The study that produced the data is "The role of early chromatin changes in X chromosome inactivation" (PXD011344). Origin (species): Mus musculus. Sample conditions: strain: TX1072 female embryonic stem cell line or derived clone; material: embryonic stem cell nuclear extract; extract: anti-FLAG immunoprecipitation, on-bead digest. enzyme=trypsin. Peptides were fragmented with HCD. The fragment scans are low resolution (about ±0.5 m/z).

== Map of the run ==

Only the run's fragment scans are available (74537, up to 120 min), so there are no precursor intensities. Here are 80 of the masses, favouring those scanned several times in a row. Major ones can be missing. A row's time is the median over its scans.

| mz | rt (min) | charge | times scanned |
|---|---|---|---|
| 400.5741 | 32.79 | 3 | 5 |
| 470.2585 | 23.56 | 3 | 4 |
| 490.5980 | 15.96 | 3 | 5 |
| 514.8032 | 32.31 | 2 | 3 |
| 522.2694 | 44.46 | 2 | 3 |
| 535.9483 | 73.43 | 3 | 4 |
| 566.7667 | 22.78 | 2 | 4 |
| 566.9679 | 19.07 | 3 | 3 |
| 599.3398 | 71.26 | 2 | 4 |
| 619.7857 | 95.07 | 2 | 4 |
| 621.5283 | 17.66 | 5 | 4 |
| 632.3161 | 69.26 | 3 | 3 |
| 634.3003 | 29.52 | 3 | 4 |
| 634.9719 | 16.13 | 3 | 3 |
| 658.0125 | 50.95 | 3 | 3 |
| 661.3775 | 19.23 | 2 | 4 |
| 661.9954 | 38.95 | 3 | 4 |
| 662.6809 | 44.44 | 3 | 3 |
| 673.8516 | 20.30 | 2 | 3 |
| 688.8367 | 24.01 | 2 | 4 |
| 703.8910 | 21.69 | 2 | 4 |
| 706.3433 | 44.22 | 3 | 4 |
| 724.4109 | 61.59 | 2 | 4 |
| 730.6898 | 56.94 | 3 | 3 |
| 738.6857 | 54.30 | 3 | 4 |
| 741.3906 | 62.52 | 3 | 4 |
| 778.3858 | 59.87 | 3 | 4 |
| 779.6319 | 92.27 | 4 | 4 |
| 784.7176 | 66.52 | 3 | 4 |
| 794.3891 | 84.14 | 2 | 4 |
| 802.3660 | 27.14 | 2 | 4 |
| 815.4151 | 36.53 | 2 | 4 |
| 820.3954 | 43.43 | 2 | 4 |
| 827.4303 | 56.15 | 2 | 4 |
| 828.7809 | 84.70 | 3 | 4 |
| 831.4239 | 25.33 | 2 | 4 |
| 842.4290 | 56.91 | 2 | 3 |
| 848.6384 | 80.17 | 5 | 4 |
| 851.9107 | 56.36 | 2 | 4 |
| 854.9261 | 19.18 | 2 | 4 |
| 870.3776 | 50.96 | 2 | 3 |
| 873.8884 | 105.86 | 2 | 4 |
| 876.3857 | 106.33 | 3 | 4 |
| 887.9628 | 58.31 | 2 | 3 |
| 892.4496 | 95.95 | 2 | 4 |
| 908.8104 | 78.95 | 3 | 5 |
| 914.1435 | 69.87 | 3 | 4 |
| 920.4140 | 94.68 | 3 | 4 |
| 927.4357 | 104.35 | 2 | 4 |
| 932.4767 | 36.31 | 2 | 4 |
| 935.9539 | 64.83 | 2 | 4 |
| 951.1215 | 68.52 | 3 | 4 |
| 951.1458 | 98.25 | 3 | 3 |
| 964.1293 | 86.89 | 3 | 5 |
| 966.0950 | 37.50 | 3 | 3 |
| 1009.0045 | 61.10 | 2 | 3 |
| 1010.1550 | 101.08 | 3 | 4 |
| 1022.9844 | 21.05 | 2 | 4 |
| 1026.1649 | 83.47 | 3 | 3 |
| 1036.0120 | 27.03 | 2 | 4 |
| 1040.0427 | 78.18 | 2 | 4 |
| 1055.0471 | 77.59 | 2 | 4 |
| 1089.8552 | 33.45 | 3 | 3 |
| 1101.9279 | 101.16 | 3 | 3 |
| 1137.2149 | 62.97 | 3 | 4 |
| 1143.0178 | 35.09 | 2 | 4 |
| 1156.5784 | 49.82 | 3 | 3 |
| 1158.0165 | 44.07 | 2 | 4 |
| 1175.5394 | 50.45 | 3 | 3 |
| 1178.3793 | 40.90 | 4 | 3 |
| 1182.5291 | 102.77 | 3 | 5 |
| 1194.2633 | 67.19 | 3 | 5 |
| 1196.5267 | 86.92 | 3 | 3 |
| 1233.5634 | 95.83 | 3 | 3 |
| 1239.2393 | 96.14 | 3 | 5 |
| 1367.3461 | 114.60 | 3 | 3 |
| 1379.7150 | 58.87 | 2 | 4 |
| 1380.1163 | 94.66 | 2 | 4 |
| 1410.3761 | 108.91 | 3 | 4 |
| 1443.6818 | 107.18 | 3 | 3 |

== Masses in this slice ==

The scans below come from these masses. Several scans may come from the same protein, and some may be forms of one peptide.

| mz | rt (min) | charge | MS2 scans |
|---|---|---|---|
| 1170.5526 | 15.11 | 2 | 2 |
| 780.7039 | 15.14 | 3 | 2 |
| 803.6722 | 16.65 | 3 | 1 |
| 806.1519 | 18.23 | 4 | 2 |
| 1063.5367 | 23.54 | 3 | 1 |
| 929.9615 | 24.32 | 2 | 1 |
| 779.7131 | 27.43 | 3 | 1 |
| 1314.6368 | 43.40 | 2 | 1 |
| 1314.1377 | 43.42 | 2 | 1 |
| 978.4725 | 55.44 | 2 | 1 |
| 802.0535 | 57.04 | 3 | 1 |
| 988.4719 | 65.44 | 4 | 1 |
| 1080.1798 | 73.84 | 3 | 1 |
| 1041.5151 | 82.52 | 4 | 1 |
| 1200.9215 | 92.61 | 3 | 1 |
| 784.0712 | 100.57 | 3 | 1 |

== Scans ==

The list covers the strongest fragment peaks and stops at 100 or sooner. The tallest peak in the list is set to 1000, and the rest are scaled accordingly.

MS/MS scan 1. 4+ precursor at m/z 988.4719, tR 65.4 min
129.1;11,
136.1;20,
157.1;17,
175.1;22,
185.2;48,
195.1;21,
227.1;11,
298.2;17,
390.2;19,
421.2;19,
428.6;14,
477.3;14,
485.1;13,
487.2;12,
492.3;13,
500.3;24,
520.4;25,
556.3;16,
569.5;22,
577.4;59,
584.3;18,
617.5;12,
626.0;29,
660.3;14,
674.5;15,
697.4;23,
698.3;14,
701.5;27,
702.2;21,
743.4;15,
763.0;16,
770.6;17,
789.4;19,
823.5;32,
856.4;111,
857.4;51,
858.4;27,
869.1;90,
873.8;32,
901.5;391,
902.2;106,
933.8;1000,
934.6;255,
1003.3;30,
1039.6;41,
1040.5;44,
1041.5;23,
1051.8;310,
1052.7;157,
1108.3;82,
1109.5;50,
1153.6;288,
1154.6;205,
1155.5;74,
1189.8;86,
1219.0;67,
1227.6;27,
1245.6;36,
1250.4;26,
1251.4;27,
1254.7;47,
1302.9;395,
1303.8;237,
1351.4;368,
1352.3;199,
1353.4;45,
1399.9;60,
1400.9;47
Sequence: LALPGHAESYNPPPEYLPTEEERSAWMQQEPVER (fairly high)
From: Ribosome biogenesis protein BOP1 (Bop1, P97452)
Fragment annotation:
136.1,imm(Y)
175.1,y1
185.2,b2
500.3,y4
520.4,b10^2+
577.4,b11^2+
626.0,b12^2+
701.5,y17^3+
823.5,y13^2+
869.1,b16^2+ or y21^3+
901.5,y22^3+
933.8,y23^3+
1039.6,b10
1051.8,y17^2+
1108.3,y18^2+ or b29^3+
1153.6,b11 or b21^2+
1189.8,y19^2+
1302.9,y21^2+
1351.4,y22^2+
1399.9,y23^2+

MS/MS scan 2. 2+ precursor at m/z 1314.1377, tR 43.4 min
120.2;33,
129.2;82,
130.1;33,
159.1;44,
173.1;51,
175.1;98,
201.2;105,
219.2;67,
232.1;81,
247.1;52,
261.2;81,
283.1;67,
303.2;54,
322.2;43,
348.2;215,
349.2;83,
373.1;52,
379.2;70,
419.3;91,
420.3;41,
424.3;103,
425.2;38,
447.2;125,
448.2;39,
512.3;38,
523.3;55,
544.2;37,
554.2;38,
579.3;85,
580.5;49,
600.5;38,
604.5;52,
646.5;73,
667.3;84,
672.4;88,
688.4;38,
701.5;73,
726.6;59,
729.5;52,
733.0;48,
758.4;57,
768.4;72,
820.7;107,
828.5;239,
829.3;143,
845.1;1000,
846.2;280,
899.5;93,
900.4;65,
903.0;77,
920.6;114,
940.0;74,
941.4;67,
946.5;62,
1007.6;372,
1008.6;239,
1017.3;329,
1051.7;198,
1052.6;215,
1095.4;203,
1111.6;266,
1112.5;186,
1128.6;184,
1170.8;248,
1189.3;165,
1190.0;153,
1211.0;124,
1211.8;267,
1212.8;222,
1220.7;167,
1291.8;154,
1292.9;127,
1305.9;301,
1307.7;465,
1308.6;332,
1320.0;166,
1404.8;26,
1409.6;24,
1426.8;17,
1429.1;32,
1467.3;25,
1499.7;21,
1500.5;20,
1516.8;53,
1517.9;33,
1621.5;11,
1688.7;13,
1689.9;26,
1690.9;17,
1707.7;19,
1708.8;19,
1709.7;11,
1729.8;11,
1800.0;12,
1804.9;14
Sequence: STGSGPGKGVSVSSGTGLPDMTGSVYNK (fairly high)
From: Ubiquitin-associated protein 2 (Ubap2, Q91VX2)
Fragment annotation:
129.2,y1-H2O
261.2,y2
373.1,b5-NH3
424.3,y3
425.2,y3 iso1
523.3,y4
544.2,b7
667.3,y6
672.4,b8
701.5,a9
729.5,b9
768.4,y7
828.5,b10
829.3,b10 iso1
899.5,y8
1111.6,y10
1112.5,y10 iso1
1499.7,b18-NH3
1516.8,b18
1517.9,b18 iso1

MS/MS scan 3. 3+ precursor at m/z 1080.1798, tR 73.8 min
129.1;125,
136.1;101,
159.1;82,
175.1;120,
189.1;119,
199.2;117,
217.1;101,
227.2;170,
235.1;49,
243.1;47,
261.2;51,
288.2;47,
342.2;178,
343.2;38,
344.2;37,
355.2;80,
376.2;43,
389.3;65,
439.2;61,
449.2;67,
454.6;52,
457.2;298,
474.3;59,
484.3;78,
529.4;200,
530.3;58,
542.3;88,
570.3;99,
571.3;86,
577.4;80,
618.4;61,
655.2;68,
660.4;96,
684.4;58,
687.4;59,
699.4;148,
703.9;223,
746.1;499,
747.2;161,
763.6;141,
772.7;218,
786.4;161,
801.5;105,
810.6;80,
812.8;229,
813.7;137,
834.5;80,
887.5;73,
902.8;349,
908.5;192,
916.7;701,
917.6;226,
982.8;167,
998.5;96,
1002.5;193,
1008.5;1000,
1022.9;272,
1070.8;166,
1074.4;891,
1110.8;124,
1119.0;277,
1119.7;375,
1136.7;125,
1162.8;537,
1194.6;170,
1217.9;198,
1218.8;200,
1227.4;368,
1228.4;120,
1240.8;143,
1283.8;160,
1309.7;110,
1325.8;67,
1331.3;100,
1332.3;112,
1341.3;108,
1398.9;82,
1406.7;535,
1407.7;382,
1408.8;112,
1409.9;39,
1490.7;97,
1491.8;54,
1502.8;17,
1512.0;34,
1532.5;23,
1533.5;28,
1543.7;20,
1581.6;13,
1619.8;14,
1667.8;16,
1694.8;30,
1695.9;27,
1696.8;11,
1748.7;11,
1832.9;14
Sequence: unknown

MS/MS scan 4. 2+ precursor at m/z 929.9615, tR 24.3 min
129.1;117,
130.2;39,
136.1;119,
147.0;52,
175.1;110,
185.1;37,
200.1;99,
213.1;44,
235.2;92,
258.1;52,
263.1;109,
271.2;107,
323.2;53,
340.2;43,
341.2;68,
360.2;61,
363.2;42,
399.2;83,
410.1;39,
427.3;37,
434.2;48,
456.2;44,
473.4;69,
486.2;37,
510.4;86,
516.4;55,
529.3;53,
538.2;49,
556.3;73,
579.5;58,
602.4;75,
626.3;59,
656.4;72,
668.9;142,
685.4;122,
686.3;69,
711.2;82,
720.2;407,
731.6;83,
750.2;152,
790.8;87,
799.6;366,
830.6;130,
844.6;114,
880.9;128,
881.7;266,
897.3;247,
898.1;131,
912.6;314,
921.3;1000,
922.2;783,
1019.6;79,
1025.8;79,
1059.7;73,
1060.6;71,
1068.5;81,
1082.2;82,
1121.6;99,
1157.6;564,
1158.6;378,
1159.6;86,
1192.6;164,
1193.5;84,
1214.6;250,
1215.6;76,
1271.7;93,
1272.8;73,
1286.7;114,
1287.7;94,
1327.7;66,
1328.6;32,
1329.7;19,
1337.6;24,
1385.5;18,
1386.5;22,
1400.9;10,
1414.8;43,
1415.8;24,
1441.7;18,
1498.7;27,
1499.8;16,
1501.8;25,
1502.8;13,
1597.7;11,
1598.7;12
Sequence: QAASSQEPSELEELRGK (high)
From: Nuclear mitotic apparatus protein 1 (Numa1, E9Q7G0)
Fragment annotation:
129.1,y1-H2O
147.0,y1
200.1,b2
271.2,b3
340.2,b4-H2O
341.2,b4-NH3
360.2,y3
427.3,b5-H2O
456.2,y4-NH3
473.4,y4
556.3,b6-NH3
579.5,y10^2+
602.4,y5
685.4,b7-NH3
686.3,b7-NH3 iso1
731.6,y6
830.6,y15^2+
844.6,y7
921.3,precursor-H2O^2+
1157.6,y10
1158.6,y10 iso1
1286.7,y11
1287.7,y11 iso1
1414.8,y12
1415.8,y12 iso1
1501.8,y13
1502.8,y13 iso1

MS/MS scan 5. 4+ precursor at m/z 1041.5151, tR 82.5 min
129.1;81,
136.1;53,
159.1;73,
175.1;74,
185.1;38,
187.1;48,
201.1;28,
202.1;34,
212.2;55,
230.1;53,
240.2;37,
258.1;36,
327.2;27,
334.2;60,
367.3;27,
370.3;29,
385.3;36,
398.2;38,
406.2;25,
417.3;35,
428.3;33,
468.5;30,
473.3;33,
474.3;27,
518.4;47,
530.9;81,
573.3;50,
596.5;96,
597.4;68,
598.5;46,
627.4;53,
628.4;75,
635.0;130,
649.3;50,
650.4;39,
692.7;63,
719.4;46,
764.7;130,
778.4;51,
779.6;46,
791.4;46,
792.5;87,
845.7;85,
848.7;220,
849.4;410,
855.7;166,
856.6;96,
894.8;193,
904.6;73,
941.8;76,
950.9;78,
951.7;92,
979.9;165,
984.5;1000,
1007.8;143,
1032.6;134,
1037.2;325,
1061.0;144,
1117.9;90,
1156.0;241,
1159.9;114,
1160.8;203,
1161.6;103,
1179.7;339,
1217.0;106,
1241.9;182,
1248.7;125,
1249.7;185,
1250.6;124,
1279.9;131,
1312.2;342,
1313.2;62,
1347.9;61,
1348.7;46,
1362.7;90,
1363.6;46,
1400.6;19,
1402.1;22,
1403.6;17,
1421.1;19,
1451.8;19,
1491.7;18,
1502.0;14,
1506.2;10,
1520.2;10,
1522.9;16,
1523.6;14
Sequence: NDPNWANSPSKEKDFLSCDLIFLGSDAHPPLLPDRPR via the M+1 peak (low); NDPNWAN[+0.9840]SPSKEKDFLSCDLIFLGSDAHPPLLPDRPR (very low); NDPN[+0.9840]WANSPSKEKDFLSCDLIFLGSDAHPPLLPDRPR (very low)
Either deamidation, or the instrument picked a heavier isotope.
From: Gap junction beta-5 protein (Gjb5, Q02739)
Fragment annotation under the best match:
159.1,imm(W)
175.1,y1
202.1,a2
230.1,b2
327.2,b3
428.3,y3
530.9,y9^2+
627.4,b5
635.0,y11^2+
764.7,y14^2+
792.5,b14^2+ or b21^3+
849.4,y7-NH3
894.8,y16^2+
984.5,y26^3+
1007.8,y18^2+
1117.9,y30^3+
1156.0,y31^3+
1159.9,y21^2+
1217.0,y22^2+
1347.9,y24^2+

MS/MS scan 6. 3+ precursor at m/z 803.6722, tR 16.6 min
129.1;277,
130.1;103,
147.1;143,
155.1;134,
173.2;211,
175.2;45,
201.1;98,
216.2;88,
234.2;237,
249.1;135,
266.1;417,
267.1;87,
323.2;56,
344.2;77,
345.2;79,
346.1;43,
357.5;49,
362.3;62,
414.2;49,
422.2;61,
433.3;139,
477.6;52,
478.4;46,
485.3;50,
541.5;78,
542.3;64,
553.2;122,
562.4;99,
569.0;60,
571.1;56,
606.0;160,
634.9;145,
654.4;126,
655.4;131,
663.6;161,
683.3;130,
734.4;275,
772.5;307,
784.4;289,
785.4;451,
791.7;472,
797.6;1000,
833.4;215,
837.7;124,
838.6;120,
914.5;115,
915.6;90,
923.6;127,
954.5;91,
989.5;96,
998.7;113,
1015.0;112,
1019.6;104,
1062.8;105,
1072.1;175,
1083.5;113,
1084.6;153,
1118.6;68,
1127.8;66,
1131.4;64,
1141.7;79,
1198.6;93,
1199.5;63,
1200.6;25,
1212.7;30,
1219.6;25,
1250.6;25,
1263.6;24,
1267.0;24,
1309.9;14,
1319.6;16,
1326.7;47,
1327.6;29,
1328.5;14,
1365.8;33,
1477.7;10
Sequence: unassigned

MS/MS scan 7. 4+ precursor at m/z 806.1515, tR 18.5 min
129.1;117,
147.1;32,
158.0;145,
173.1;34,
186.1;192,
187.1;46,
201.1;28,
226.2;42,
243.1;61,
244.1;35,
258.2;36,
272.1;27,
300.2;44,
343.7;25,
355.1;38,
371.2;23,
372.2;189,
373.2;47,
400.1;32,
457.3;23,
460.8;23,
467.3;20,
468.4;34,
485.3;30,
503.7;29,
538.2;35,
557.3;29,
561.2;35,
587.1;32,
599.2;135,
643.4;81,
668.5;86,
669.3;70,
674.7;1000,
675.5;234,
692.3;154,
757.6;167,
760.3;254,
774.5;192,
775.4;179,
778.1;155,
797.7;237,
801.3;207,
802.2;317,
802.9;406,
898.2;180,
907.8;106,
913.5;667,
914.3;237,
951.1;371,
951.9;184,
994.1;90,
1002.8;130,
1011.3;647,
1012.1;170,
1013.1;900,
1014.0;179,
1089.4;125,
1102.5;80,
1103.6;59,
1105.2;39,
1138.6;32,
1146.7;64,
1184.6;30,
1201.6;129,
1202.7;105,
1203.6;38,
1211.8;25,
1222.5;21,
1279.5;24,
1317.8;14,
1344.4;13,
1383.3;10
Sequence: NAGEIGEMKDGVPEGTQLQAHRNPTYRPR (high)
From: Isoform 2 of Y-box-binding protein 3 (Ybx3, Q9JKB3-2) (or a close relative)
Fragment annotation:
158.0,a2 or y1-NH3
186.1,b2
226.2,b3-NH3
243.1,b3
272.1,y2
355.1,b4-NH3
372.2,b4
373.2,b4 iso1
485.3,b5
599.2,y15^3+ or y9^2+
643.4,a7
674.7,y17^3+
692.3,y5
898.2,y15^2+
913.5,y24^3+ or b9-NH3
951.1,y25^3+
994.1,y26^3+
1011.3,y17^2+
1013.1,y27^3+
1089.4,y19^2+
1102.5,b11
1103.6,b11 iso1
1146.7,y20^2+
1184.6,b12-NH3
1201.6,b12
1202.7,b12 iso1

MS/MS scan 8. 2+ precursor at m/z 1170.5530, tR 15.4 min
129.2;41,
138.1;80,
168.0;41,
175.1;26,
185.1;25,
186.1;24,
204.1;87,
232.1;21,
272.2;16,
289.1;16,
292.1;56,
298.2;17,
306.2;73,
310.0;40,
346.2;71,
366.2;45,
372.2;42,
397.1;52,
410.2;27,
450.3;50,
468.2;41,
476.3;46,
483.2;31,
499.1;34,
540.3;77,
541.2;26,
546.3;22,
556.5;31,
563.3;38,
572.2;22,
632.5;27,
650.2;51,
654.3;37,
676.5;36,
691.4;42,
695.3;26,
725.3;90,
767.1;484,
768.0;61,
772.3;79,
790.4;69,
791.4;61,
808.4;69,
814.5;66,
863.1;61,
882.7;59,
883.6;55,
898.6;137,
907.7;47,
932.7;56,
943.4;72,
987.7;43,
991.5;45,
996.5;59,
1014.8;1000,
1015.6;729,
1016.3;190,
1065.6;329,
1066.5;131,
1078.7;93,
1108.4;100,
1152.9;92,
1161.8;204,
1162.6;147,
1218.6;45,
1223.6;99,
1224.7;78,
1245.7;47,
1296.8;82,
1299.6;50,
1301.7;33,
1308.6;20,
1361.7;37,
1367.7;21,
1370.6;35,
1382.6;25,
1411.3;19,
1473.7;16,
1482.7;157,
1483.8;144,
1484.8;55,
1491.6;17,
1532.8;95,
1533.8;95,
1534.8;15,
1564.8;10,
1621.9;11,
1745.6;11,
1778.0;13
Sequence: IAYQSSASPPDSAPGSVANGHGGGR (high)
From: Ubiquitin-associated protein 2 (Ubap2, Q91VX2)
Fragment annotation:
175.1,y1
185.1,b2
232.1,y2
272.2,y3-NH3
289.1,y3
346.2,y4
476.3,b4
483.2,y5
540.3,y6
541.2,y6 iso1
546.3,b5-NH3
563.3,b5
632.5,b6-H2O
650.2,b6
654.3,y7
725.3,y8
767.1,y17^2+
790.4,b8-H2O
808.4,b8
1065.6,y12
1066.5,y12 iso1
1078.7,y23^2+
1161.8,precursor-H2O^2+
1223.6,y14
1224.7,y14 iso1
1532.8,y17
1533.8,y17 iso1

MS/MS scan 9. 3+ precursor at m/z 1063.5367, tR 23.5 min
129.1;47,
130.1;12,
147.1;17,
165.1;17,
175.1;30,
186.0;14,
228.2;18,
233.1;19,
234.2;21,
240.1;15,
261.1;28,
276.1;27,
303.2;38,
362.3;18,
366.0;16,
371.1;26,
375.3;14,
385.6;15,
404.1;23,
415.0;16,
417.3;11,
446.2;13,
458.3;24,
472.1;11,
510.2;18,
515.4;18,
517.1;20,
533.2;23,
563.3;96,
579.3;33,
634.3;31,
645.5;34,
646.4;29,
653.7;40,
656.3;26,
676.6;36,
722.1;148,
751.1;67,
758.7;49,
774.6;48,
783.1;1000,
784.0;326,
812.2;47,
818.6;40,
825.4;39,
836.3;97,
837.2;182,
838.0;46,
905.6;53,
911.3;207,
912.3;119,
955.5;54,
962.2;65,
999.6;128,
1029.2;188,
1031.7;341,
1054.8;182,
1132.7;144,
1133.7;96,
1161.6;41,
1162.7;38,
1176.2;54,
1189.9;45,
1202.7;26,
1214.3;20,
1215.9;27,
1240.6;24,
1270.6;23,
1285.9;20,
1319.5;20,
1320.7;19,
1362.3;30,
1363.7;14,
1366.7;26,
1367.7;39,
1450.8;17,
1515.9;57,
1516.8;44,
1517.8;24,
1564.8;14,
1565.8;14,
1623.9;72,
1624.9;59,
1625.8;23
Sequence: EAEQTCRHLTAQVRSLEAQVAHADQQLR (medium)
From: Nuclear mitotic apparatus protein 1 (Numa1, E9Q7G0), if the peptide is right
Fragment annotation:
175.1,y1
458.3,b4
783.1,y14^2+
837.2,y22-H2O^3+
911.3,y16^2+ or y24^3+
955.5,b8
999.6,b27-H2O^3+
1161.6,b21^2+
1240.6,b11
1623.9,b14
1624.9,b14 iso1

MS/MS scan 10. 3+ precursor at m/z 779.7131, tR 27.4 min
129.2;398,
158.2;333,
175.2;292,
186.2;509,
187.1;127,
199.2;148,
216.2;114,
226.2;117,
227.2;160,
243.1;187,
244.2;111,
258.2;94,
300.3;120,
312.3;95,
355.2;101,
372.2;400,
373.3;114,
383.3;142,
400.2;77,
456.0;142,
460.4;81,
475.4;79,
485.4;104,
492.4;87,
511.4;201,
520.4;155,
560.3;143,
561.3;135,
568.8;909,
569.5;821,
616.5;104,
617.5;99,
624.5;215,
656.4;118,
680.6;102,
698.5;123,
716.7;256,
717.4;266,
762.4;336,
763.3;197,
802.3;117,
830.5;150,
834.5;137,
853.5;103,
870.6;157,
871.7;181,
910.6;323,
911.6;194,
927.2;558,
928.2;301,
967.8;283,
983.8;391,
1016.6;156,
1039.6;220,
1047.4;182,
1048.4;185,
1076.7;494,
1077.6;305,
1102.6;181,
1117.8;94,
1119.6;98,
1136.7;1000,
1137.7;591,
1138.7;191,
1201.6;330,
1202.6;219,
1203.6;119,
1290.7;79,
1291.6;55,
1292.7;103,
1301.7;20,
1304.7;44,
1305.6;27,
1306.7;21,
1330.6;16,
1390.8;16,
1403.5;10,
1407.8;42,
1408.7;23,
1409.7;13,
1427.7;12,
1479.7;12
Compared with scan 7, the neutral mass is about 884.46 Da lighter. Recurring here: scan 7's b2, b3, b4, b5, b11 and b12. Shifted by that mass, divided by the ion's charge: that scan's y15^2+ to 456.0 (y8^2+ here), y17^2+ to 568.8 (y10^2+ here), y25^3+ to 656.4 (y18^3+ here).
Sequence: NAGEIGEMKDGVPEGTQLQAHR (high)
From: Isoform 2 of Y-box-binding protein 3 (Ybx3, Q9JKB3-2) (or a close relative)
Fragment annotation:
158.2,a2
175.2,y1
186.2,b2
226.2,b3-NH3
243.1,b3
312.3,y2
355.2,b4-NH3
372.2,b4
373.3,b4 iso1
383.3,y3
456.0,y8^2+
485.4,b5
511.4,y4
520.4,y9^2+
568.8,y10^2+
624.5,y5
656.4,y18^3+
802.3,b8
853.5,y7
910.6,y8
911.6,y8 iso1
927.2,y17^2+
983.8,y18^2+
1039.6,y9
1048.4,y19^2+
1076.7,y20^2+
1102.6,b11
1136.7,y10
1137.7,y10 iso1
1201.6,b12
1202.6,b12 iso1
1292.7,y12
1407.8,y13
1408.7,y13 iso1
1427.7,b14

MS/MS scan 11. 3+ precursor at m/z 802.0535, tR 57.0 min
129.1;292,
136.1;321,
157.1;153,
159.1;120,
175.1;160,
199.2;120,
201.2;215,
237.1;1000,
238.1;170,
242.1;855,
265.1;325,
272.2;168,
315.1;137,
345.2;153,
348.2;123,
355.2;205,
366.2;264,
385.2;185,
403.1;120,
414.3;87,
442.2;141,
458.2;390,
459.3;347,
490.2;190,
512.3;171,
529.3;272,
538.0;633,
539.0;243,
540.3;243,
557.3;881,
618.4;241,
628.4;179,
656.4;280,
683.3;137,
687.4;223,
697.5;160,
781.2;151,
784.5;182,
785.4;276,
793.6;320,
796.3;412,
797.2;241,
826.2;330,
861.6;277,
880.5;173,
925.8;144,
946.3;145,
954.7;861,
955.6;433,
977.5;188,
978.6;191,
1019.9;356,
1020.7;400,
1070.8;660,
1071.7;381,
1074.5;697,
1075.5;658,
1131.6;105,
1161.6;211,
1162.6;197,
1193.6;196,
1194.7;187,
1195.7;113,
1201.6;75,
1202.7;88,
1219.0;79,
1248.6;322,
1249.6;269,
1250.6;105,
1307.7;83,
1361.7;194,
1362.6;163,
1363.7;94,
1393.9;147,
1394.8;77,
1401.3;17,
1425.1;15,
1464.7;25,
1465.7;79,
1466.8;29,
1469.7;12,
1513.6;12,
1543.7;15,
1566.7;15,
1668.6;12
Sequence: TYTMGEASVASLHEDEQGIIPR (high)
From: Kinesin-like protein KIF7 (Kif7, B7ZNG0)
Fragment annotation:
136.1,imm(Y)
157.1,y1-H2O
175.1,y1
237.1,a2
265.1,b2
272.2,y2
348.2,b3-H2O
366.2,b3
385.2,y3
683.3,b6 or y6
697.5,y12^2+
796.3,precursor-H2O^3+
826.2,y15^2+
861.6,y16^2+ or b16^2+
925.8,y17^2+ or b17^2+
954.7,y18^2+
1019.9,y19^2+
1070.8,y20^2+
1193.6,y10
1194.7,y10 iso1
1393.9,y12
1394.8,y12 iso1
1464.7,y13

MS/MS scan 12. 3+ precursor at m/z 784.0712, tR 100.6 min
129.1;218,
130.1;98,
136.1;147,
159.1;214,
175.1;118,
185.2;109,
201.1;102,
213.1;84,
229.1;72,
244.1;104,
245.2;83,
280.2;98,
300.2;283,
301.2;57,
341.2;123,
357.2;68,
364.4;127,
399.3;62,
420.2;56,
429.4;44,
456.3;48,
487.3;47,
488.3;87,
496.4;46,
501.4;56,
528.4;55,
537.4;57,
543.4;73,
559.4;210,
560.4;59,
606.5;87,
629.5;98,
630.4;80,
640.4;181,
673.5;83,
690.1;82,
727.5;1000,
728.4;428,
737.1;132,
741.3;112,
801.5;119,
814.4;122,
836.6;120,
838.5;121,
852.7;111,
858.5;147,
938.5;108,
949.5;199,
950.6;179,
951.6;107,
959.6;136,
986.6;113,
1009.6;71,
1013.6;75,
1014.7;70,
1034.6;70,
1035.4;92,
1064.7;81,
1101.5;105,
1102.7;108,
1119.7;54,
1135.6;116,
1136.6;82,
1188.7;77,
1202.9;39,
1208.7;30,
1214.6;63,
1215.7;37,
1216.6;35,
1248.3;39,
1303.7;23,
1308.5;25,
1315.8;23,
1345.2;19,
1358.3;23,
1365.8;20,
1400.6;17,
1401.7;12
Sequence: VAVECGCGRTAALVALAMM[+15.9949]GVRR (low); VAVECGCGRTAALVALAM[+15.9949]MGVRR (very low); IADPDQPVLWLDQMPAPSLSR via the M+1 peak (very low)
From: Uncharacterized protein (BC065397, Q8BJE4)
Fragment annotation under the best match:
175.1,y1
244.1,y4^2+
399.3,b4
487.3,y4
559.4,b6
560.4,b6 iso1
727.5,y21^3+
836.6,y7
858.5,b9-NH3
949.5,y8
959.6,b10-NH3
1101.5,y10-H2O or b12-NH3
1102.7,y10-NH3
1119.7,y10
1214.6,b13-NH3
1215.7,b13-NH3 iso1
1303.7,y12

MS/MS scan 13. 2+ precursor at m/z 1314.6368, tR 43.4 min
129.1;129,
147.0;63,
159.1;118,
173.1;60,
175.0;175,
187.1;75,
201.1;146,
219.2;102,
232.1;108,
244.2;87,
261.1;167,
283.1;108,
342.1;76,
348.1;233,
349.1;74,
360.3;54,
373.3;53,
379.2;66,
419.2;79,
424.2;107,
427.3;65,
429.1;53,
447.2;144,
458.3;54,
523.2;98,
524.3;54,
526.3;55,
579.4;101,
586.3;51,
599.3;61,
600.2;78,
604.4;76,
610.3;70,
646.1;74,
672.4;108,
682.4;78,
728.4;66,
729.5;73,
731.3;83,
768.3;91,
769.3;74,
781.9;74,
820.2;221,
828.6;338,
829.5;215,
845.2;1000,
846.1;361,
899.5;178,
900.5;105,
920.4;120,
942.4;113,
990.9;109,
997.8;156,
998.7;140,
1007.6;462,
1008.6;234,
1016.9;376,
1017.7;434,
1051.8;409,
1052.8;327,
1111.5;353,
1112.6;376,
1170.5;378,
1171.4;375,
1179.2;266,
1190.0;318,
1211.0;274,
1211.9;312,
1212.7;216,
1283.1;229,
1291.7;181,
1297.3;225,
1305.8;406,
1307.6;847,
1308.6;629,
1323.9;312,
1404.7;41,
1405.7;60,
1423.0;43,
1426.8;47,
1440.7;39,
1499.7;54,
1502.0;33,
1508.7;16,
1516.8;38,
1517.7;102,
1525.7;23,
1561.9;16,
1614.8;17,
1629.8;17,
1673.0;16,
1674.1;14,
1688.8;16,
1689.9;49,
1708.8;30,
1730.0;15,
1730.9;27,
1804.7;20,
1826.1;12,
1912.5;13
Sequence: STGSGPGKGVSVSSGTGLPDMTGSVYNK via the M+1 peak (medium)
From: Ubiquitin-associated protein 2 (Ubap2, Q91VX2), if the peptide is right
Fragment annotation:
129.1,y1-H2O
147.0,y1
244.2,y2-NH3
261.1,y2
424.2,y3
523.2,y4
526.3,b7-H2O
610.3,y5
672.4,b8
729.5,b9
768.3,y7
828.6,b10
829.5,b10 iso1
899.5,y8
900.5,y8 iso1
1111.5,y10
1170.5,b14-H2O
1499.7,b18-NH3
1508.7,y15-H2O
1516.8,b18

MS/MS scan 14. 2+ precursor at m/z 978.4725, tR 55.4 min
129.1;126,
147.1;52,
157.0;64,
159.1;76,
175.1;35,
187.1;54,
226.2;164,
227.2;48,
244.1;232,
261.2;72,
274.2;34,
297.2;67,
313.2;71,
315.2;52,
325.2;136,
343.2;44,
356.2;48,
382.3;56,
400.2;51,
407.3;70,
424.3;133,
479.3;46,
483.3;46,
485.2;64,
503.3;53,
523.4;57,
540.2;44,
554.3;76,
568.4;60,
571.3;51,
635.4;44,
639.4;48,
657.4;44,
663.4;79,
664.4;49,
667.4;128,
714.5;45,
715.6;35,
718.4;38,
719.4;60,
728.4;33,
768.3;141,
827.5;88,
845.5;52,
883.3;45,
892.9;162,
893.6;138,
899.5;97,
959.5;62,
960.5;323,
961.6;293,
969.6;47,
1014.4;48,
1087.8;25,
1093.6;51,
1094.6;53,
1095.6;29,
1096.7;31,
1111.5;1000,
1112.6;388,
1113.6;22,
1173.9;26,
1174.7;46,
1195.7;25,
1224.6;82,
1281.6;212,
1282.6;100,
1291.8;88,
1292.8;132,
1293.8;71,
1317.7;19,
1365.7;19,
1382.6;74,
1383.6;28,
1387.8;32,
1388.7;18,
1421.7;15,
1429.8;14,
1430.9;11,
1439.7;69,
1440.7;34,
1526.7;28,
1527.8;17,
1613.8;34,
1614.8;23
Against scan 2, this peptide measures about 671.33 Da lighter. The peaks in common include that scan's y2, y3, y4, y6, y7, y8 and y10. Moved by the same mass: scan 2's b10 to 157.0 (b2 here), b18 to 845.5 (b10 here).
Sequence: GVSVSSGTGLPDMTGSVYNK (high)
From: Ubiquitin-associated protein 2 (Ubap2, Q91VX2)
Fragment annotation:
129.1,a2 or y1-H2O
147.1,y1
157.0,b2
226.2,b3-H2O
244.1,b3
261.2,y2
315.2,a4
325.2,b4-H2O
343.2,b4
407.3,y3-NH3
424.3,y3
523.4,y4
657.4,b8-H2O
667.4,y6
714.5,b9-H2O
768.3,y7
827.5,b10-H2O
845.5,b10
899.5,y8
969.6,precursor-H2O^2+
1014.4,y9
1093.6,y10-H2O
1094.6,y10-NH3
1095.6,y10-NH3 iso1
1111.5,y10
1112.6,y10 iso1
1224.6,y11
1281.6,y12
1282.6,y12 iso1
1365.7,y13-NH3
1382.6,y13
1383.6,y13 iso1
1421.7,y14-H2O
1439.7,y14
1440.7,y14 iso1
1526.7,y15
1527.8,y15 iso1
1613.8,y16
1614.8,y16 iso1

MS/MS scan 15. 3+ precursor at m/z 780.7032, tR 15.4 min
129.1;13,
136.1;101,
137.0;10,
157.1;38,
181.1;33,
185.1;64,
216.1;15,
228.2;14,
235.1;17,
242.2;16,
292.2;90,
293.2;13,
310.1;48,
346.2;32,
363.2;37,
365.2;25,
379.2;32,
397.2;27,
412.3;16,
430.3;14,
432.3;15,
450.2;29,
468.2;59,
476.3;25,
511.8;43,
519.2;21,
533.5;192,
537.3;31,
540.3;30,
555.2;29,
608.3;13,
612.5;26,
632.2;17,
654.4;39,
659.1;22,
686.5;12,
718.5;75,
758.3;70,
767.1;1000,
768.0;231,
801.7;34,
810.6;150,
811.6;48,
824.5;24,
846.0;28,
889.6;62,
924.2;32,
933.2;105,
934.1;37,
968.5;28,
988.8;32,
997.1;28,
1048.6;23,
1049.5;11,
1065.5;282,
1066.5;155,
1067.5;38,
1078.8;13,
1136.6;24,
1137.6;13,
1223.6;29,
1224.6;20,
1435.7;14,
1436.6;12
Same neutral mass as scan 8, in a different charge state and at about the same time. Recurring here: that scan's b2, b4, y4, y6, y7, y12, y14 and y17^2+.
Sequence: IAYQSSASPPDSAPGSVANGHGGGR (high)
From: Ubiquitin-associated protein 2 (Ubap2, Q91VX2)
Fragment annotation:
136.1,imm(Y)
185.1,b2
346.2,y4
363.2,y8^2+
476.3,b4
511.8,y17^3+
533.5,y12^2+
540.3,y6
612.5,y14^2+
654.4,y7
718.5,y16^2+
767.1,y17^2+
810.6,y18^2+
824.5,y9
846.0,y19^2+
889.6,y20^2+
933.2,y21^2+
968.5,y11
997.1,y22^2+
1065.5,y12
1066.5,y12 iso1
1136.6,y13
1137.6,y13 iso1
1223.6,y14
1224.6,y14 iso1
1435.7,y16
1436.6,y16 iso1

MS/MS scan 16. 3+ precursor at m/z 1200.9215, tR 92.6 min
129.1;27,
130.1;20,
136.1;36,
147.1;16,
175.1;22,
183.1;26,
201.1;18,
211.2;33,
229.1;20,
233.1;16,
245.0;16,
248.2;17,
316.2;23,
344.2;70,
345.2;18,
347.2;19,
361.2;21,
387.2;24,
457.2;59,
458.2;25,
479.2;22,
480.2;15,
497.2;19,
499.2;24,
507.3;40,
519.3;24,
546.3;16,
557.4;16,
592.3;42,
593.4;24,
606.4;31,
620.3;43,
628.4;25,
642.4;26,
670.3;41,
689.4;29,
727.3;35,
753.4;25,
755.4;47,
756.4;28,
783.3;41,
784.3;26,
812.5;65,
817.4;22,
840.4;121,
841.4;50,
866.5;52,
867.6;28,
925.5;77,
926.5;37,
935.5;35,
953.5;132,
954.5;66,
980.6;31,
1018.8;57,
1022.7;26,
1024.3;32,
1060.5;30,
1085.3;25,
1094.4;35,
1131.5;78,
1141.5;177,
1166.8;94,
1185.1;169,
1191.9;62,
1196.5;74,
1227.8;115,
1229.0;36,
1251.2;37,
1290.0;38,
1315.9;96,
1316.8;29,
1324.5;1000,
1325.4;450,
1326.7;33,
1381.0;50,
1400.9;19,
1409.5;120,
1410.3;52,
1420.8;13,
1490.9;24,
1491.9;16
Sequence: LPMDYYGIPFAAPTALASRDGNLANNPYSGDVTK via the M+1 peak (medium); LPMDYYGIPFAAPTALASRDGN[+0.9840]LANNPYSGDVTK (very low)
From: Ubiquitin-associated protein 2 (Ubap2, Q91VX2)
Fragment annotation under the best match:
136.1,imm(Y)
183.1,a2
211.2,b2
248.2,y2
457.2,b4
519.3,y5
606.4,y6
620.3,b5
755.4,a6
783.3,b6
784.3,b6 iso1
812.5,a7
840.4,b7
841.4,b7 iso1
866.5,y8
867.6,y8 iso1
925.5,a8
935.5,b8-H2O
953.5,b8
954.5,b8 iso1
980.6,y9
1166.8,y23^2+
1315.9,y26-NH3^2+
1324.5,y26^2+
1409.5,y28^2+
1490.9,y29^2+

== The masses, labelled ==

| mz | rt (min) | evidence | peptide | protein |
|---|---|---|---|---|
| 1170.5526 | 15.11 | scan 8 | IAYQSSASPPDSAPGSVANGHGGGR | Ubap2 |
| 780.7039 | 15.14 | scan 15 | IAYQSSASPPDSAPGSVANGHGGGR | Ubap2 |
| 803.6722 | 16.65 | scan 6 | unknown | - |
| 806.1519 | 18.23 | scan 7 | NAGEIGEMKDGVPEGTQLQAHRNPTYRPR | Ybx3 (or a close relative) |
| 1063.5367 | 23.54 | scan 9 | EAEQTCRHLTAQVRSLEAQVAHADQQLR (uncertain) | Numa1, if the peptide is right |
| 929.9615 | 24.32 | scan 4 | QAASSQEPSELEELRGK | Numa1 |
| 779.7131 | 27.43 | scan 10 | NAGEIGEMKDGVPEGTQLQAHR | Ybx3 (or a close relative) |
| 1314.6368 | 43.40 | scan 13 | STGSGPGKGVSVSSGTGLPDMTGSVYNK via the M+1 peak (uncertain) | Ubap2, if the peptide is right |
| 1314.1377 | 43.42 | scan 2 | STGSGPGKGVSVSSGTGLPDMTGSVYNK | Ubap2 |
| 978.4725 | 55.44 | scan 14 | GVSVSSGTGLPDMTGSVYNK | Ubap2 |
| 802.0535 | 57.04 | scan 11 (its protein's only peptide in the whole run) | TYTMGEASVASLHEDEQGIIPR | Kif7 (rests on one peptide) |
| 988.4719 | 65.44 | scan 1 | LALPGHAESYNPPPEYLPTEEERSAWMQQEPVER | Bop1 |
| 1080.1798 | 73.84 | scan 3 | unknown | - |
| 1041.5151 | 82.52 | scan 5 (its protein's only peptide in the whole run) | NDPNWANSPSKEKDFLSCDLIFLGSDAHPPLLPDRPR via the M+1 peak (uncertain) | Gjb5 (rests on one peptide) |
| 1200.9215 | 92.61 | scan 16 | LPMDYYGIPFAAPTALASRDGNLANNPYSGDVTK via the M+1 peak (modification uncertain) | Ubap2 |
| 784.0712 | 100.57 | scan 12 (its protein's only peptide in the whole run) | VAVECGCGRTAALVALAMM[+15.9949]GVRR (modification uncertain) | Uncharacterized protein (Q8BJE4) (rests on one peptide) |

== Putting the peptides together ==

- Scans 2, 8, 14, 15 and 16: 4 peptides of Ubiquitin-associated protein 2 (Ubap2, Q91VX2). These scans cover residues 627-651, 849-882 and 1008-1035 of its 1132 residues. Scan 13 may belong here too.
- Scans 7 and 10: 2 peptides of Isoform 2 of Y-box-binding protein 3 (Ybx3, Q9JKB3-2). These scans cover residues 183-211 of its 292 residues. Each could also come from a close relative.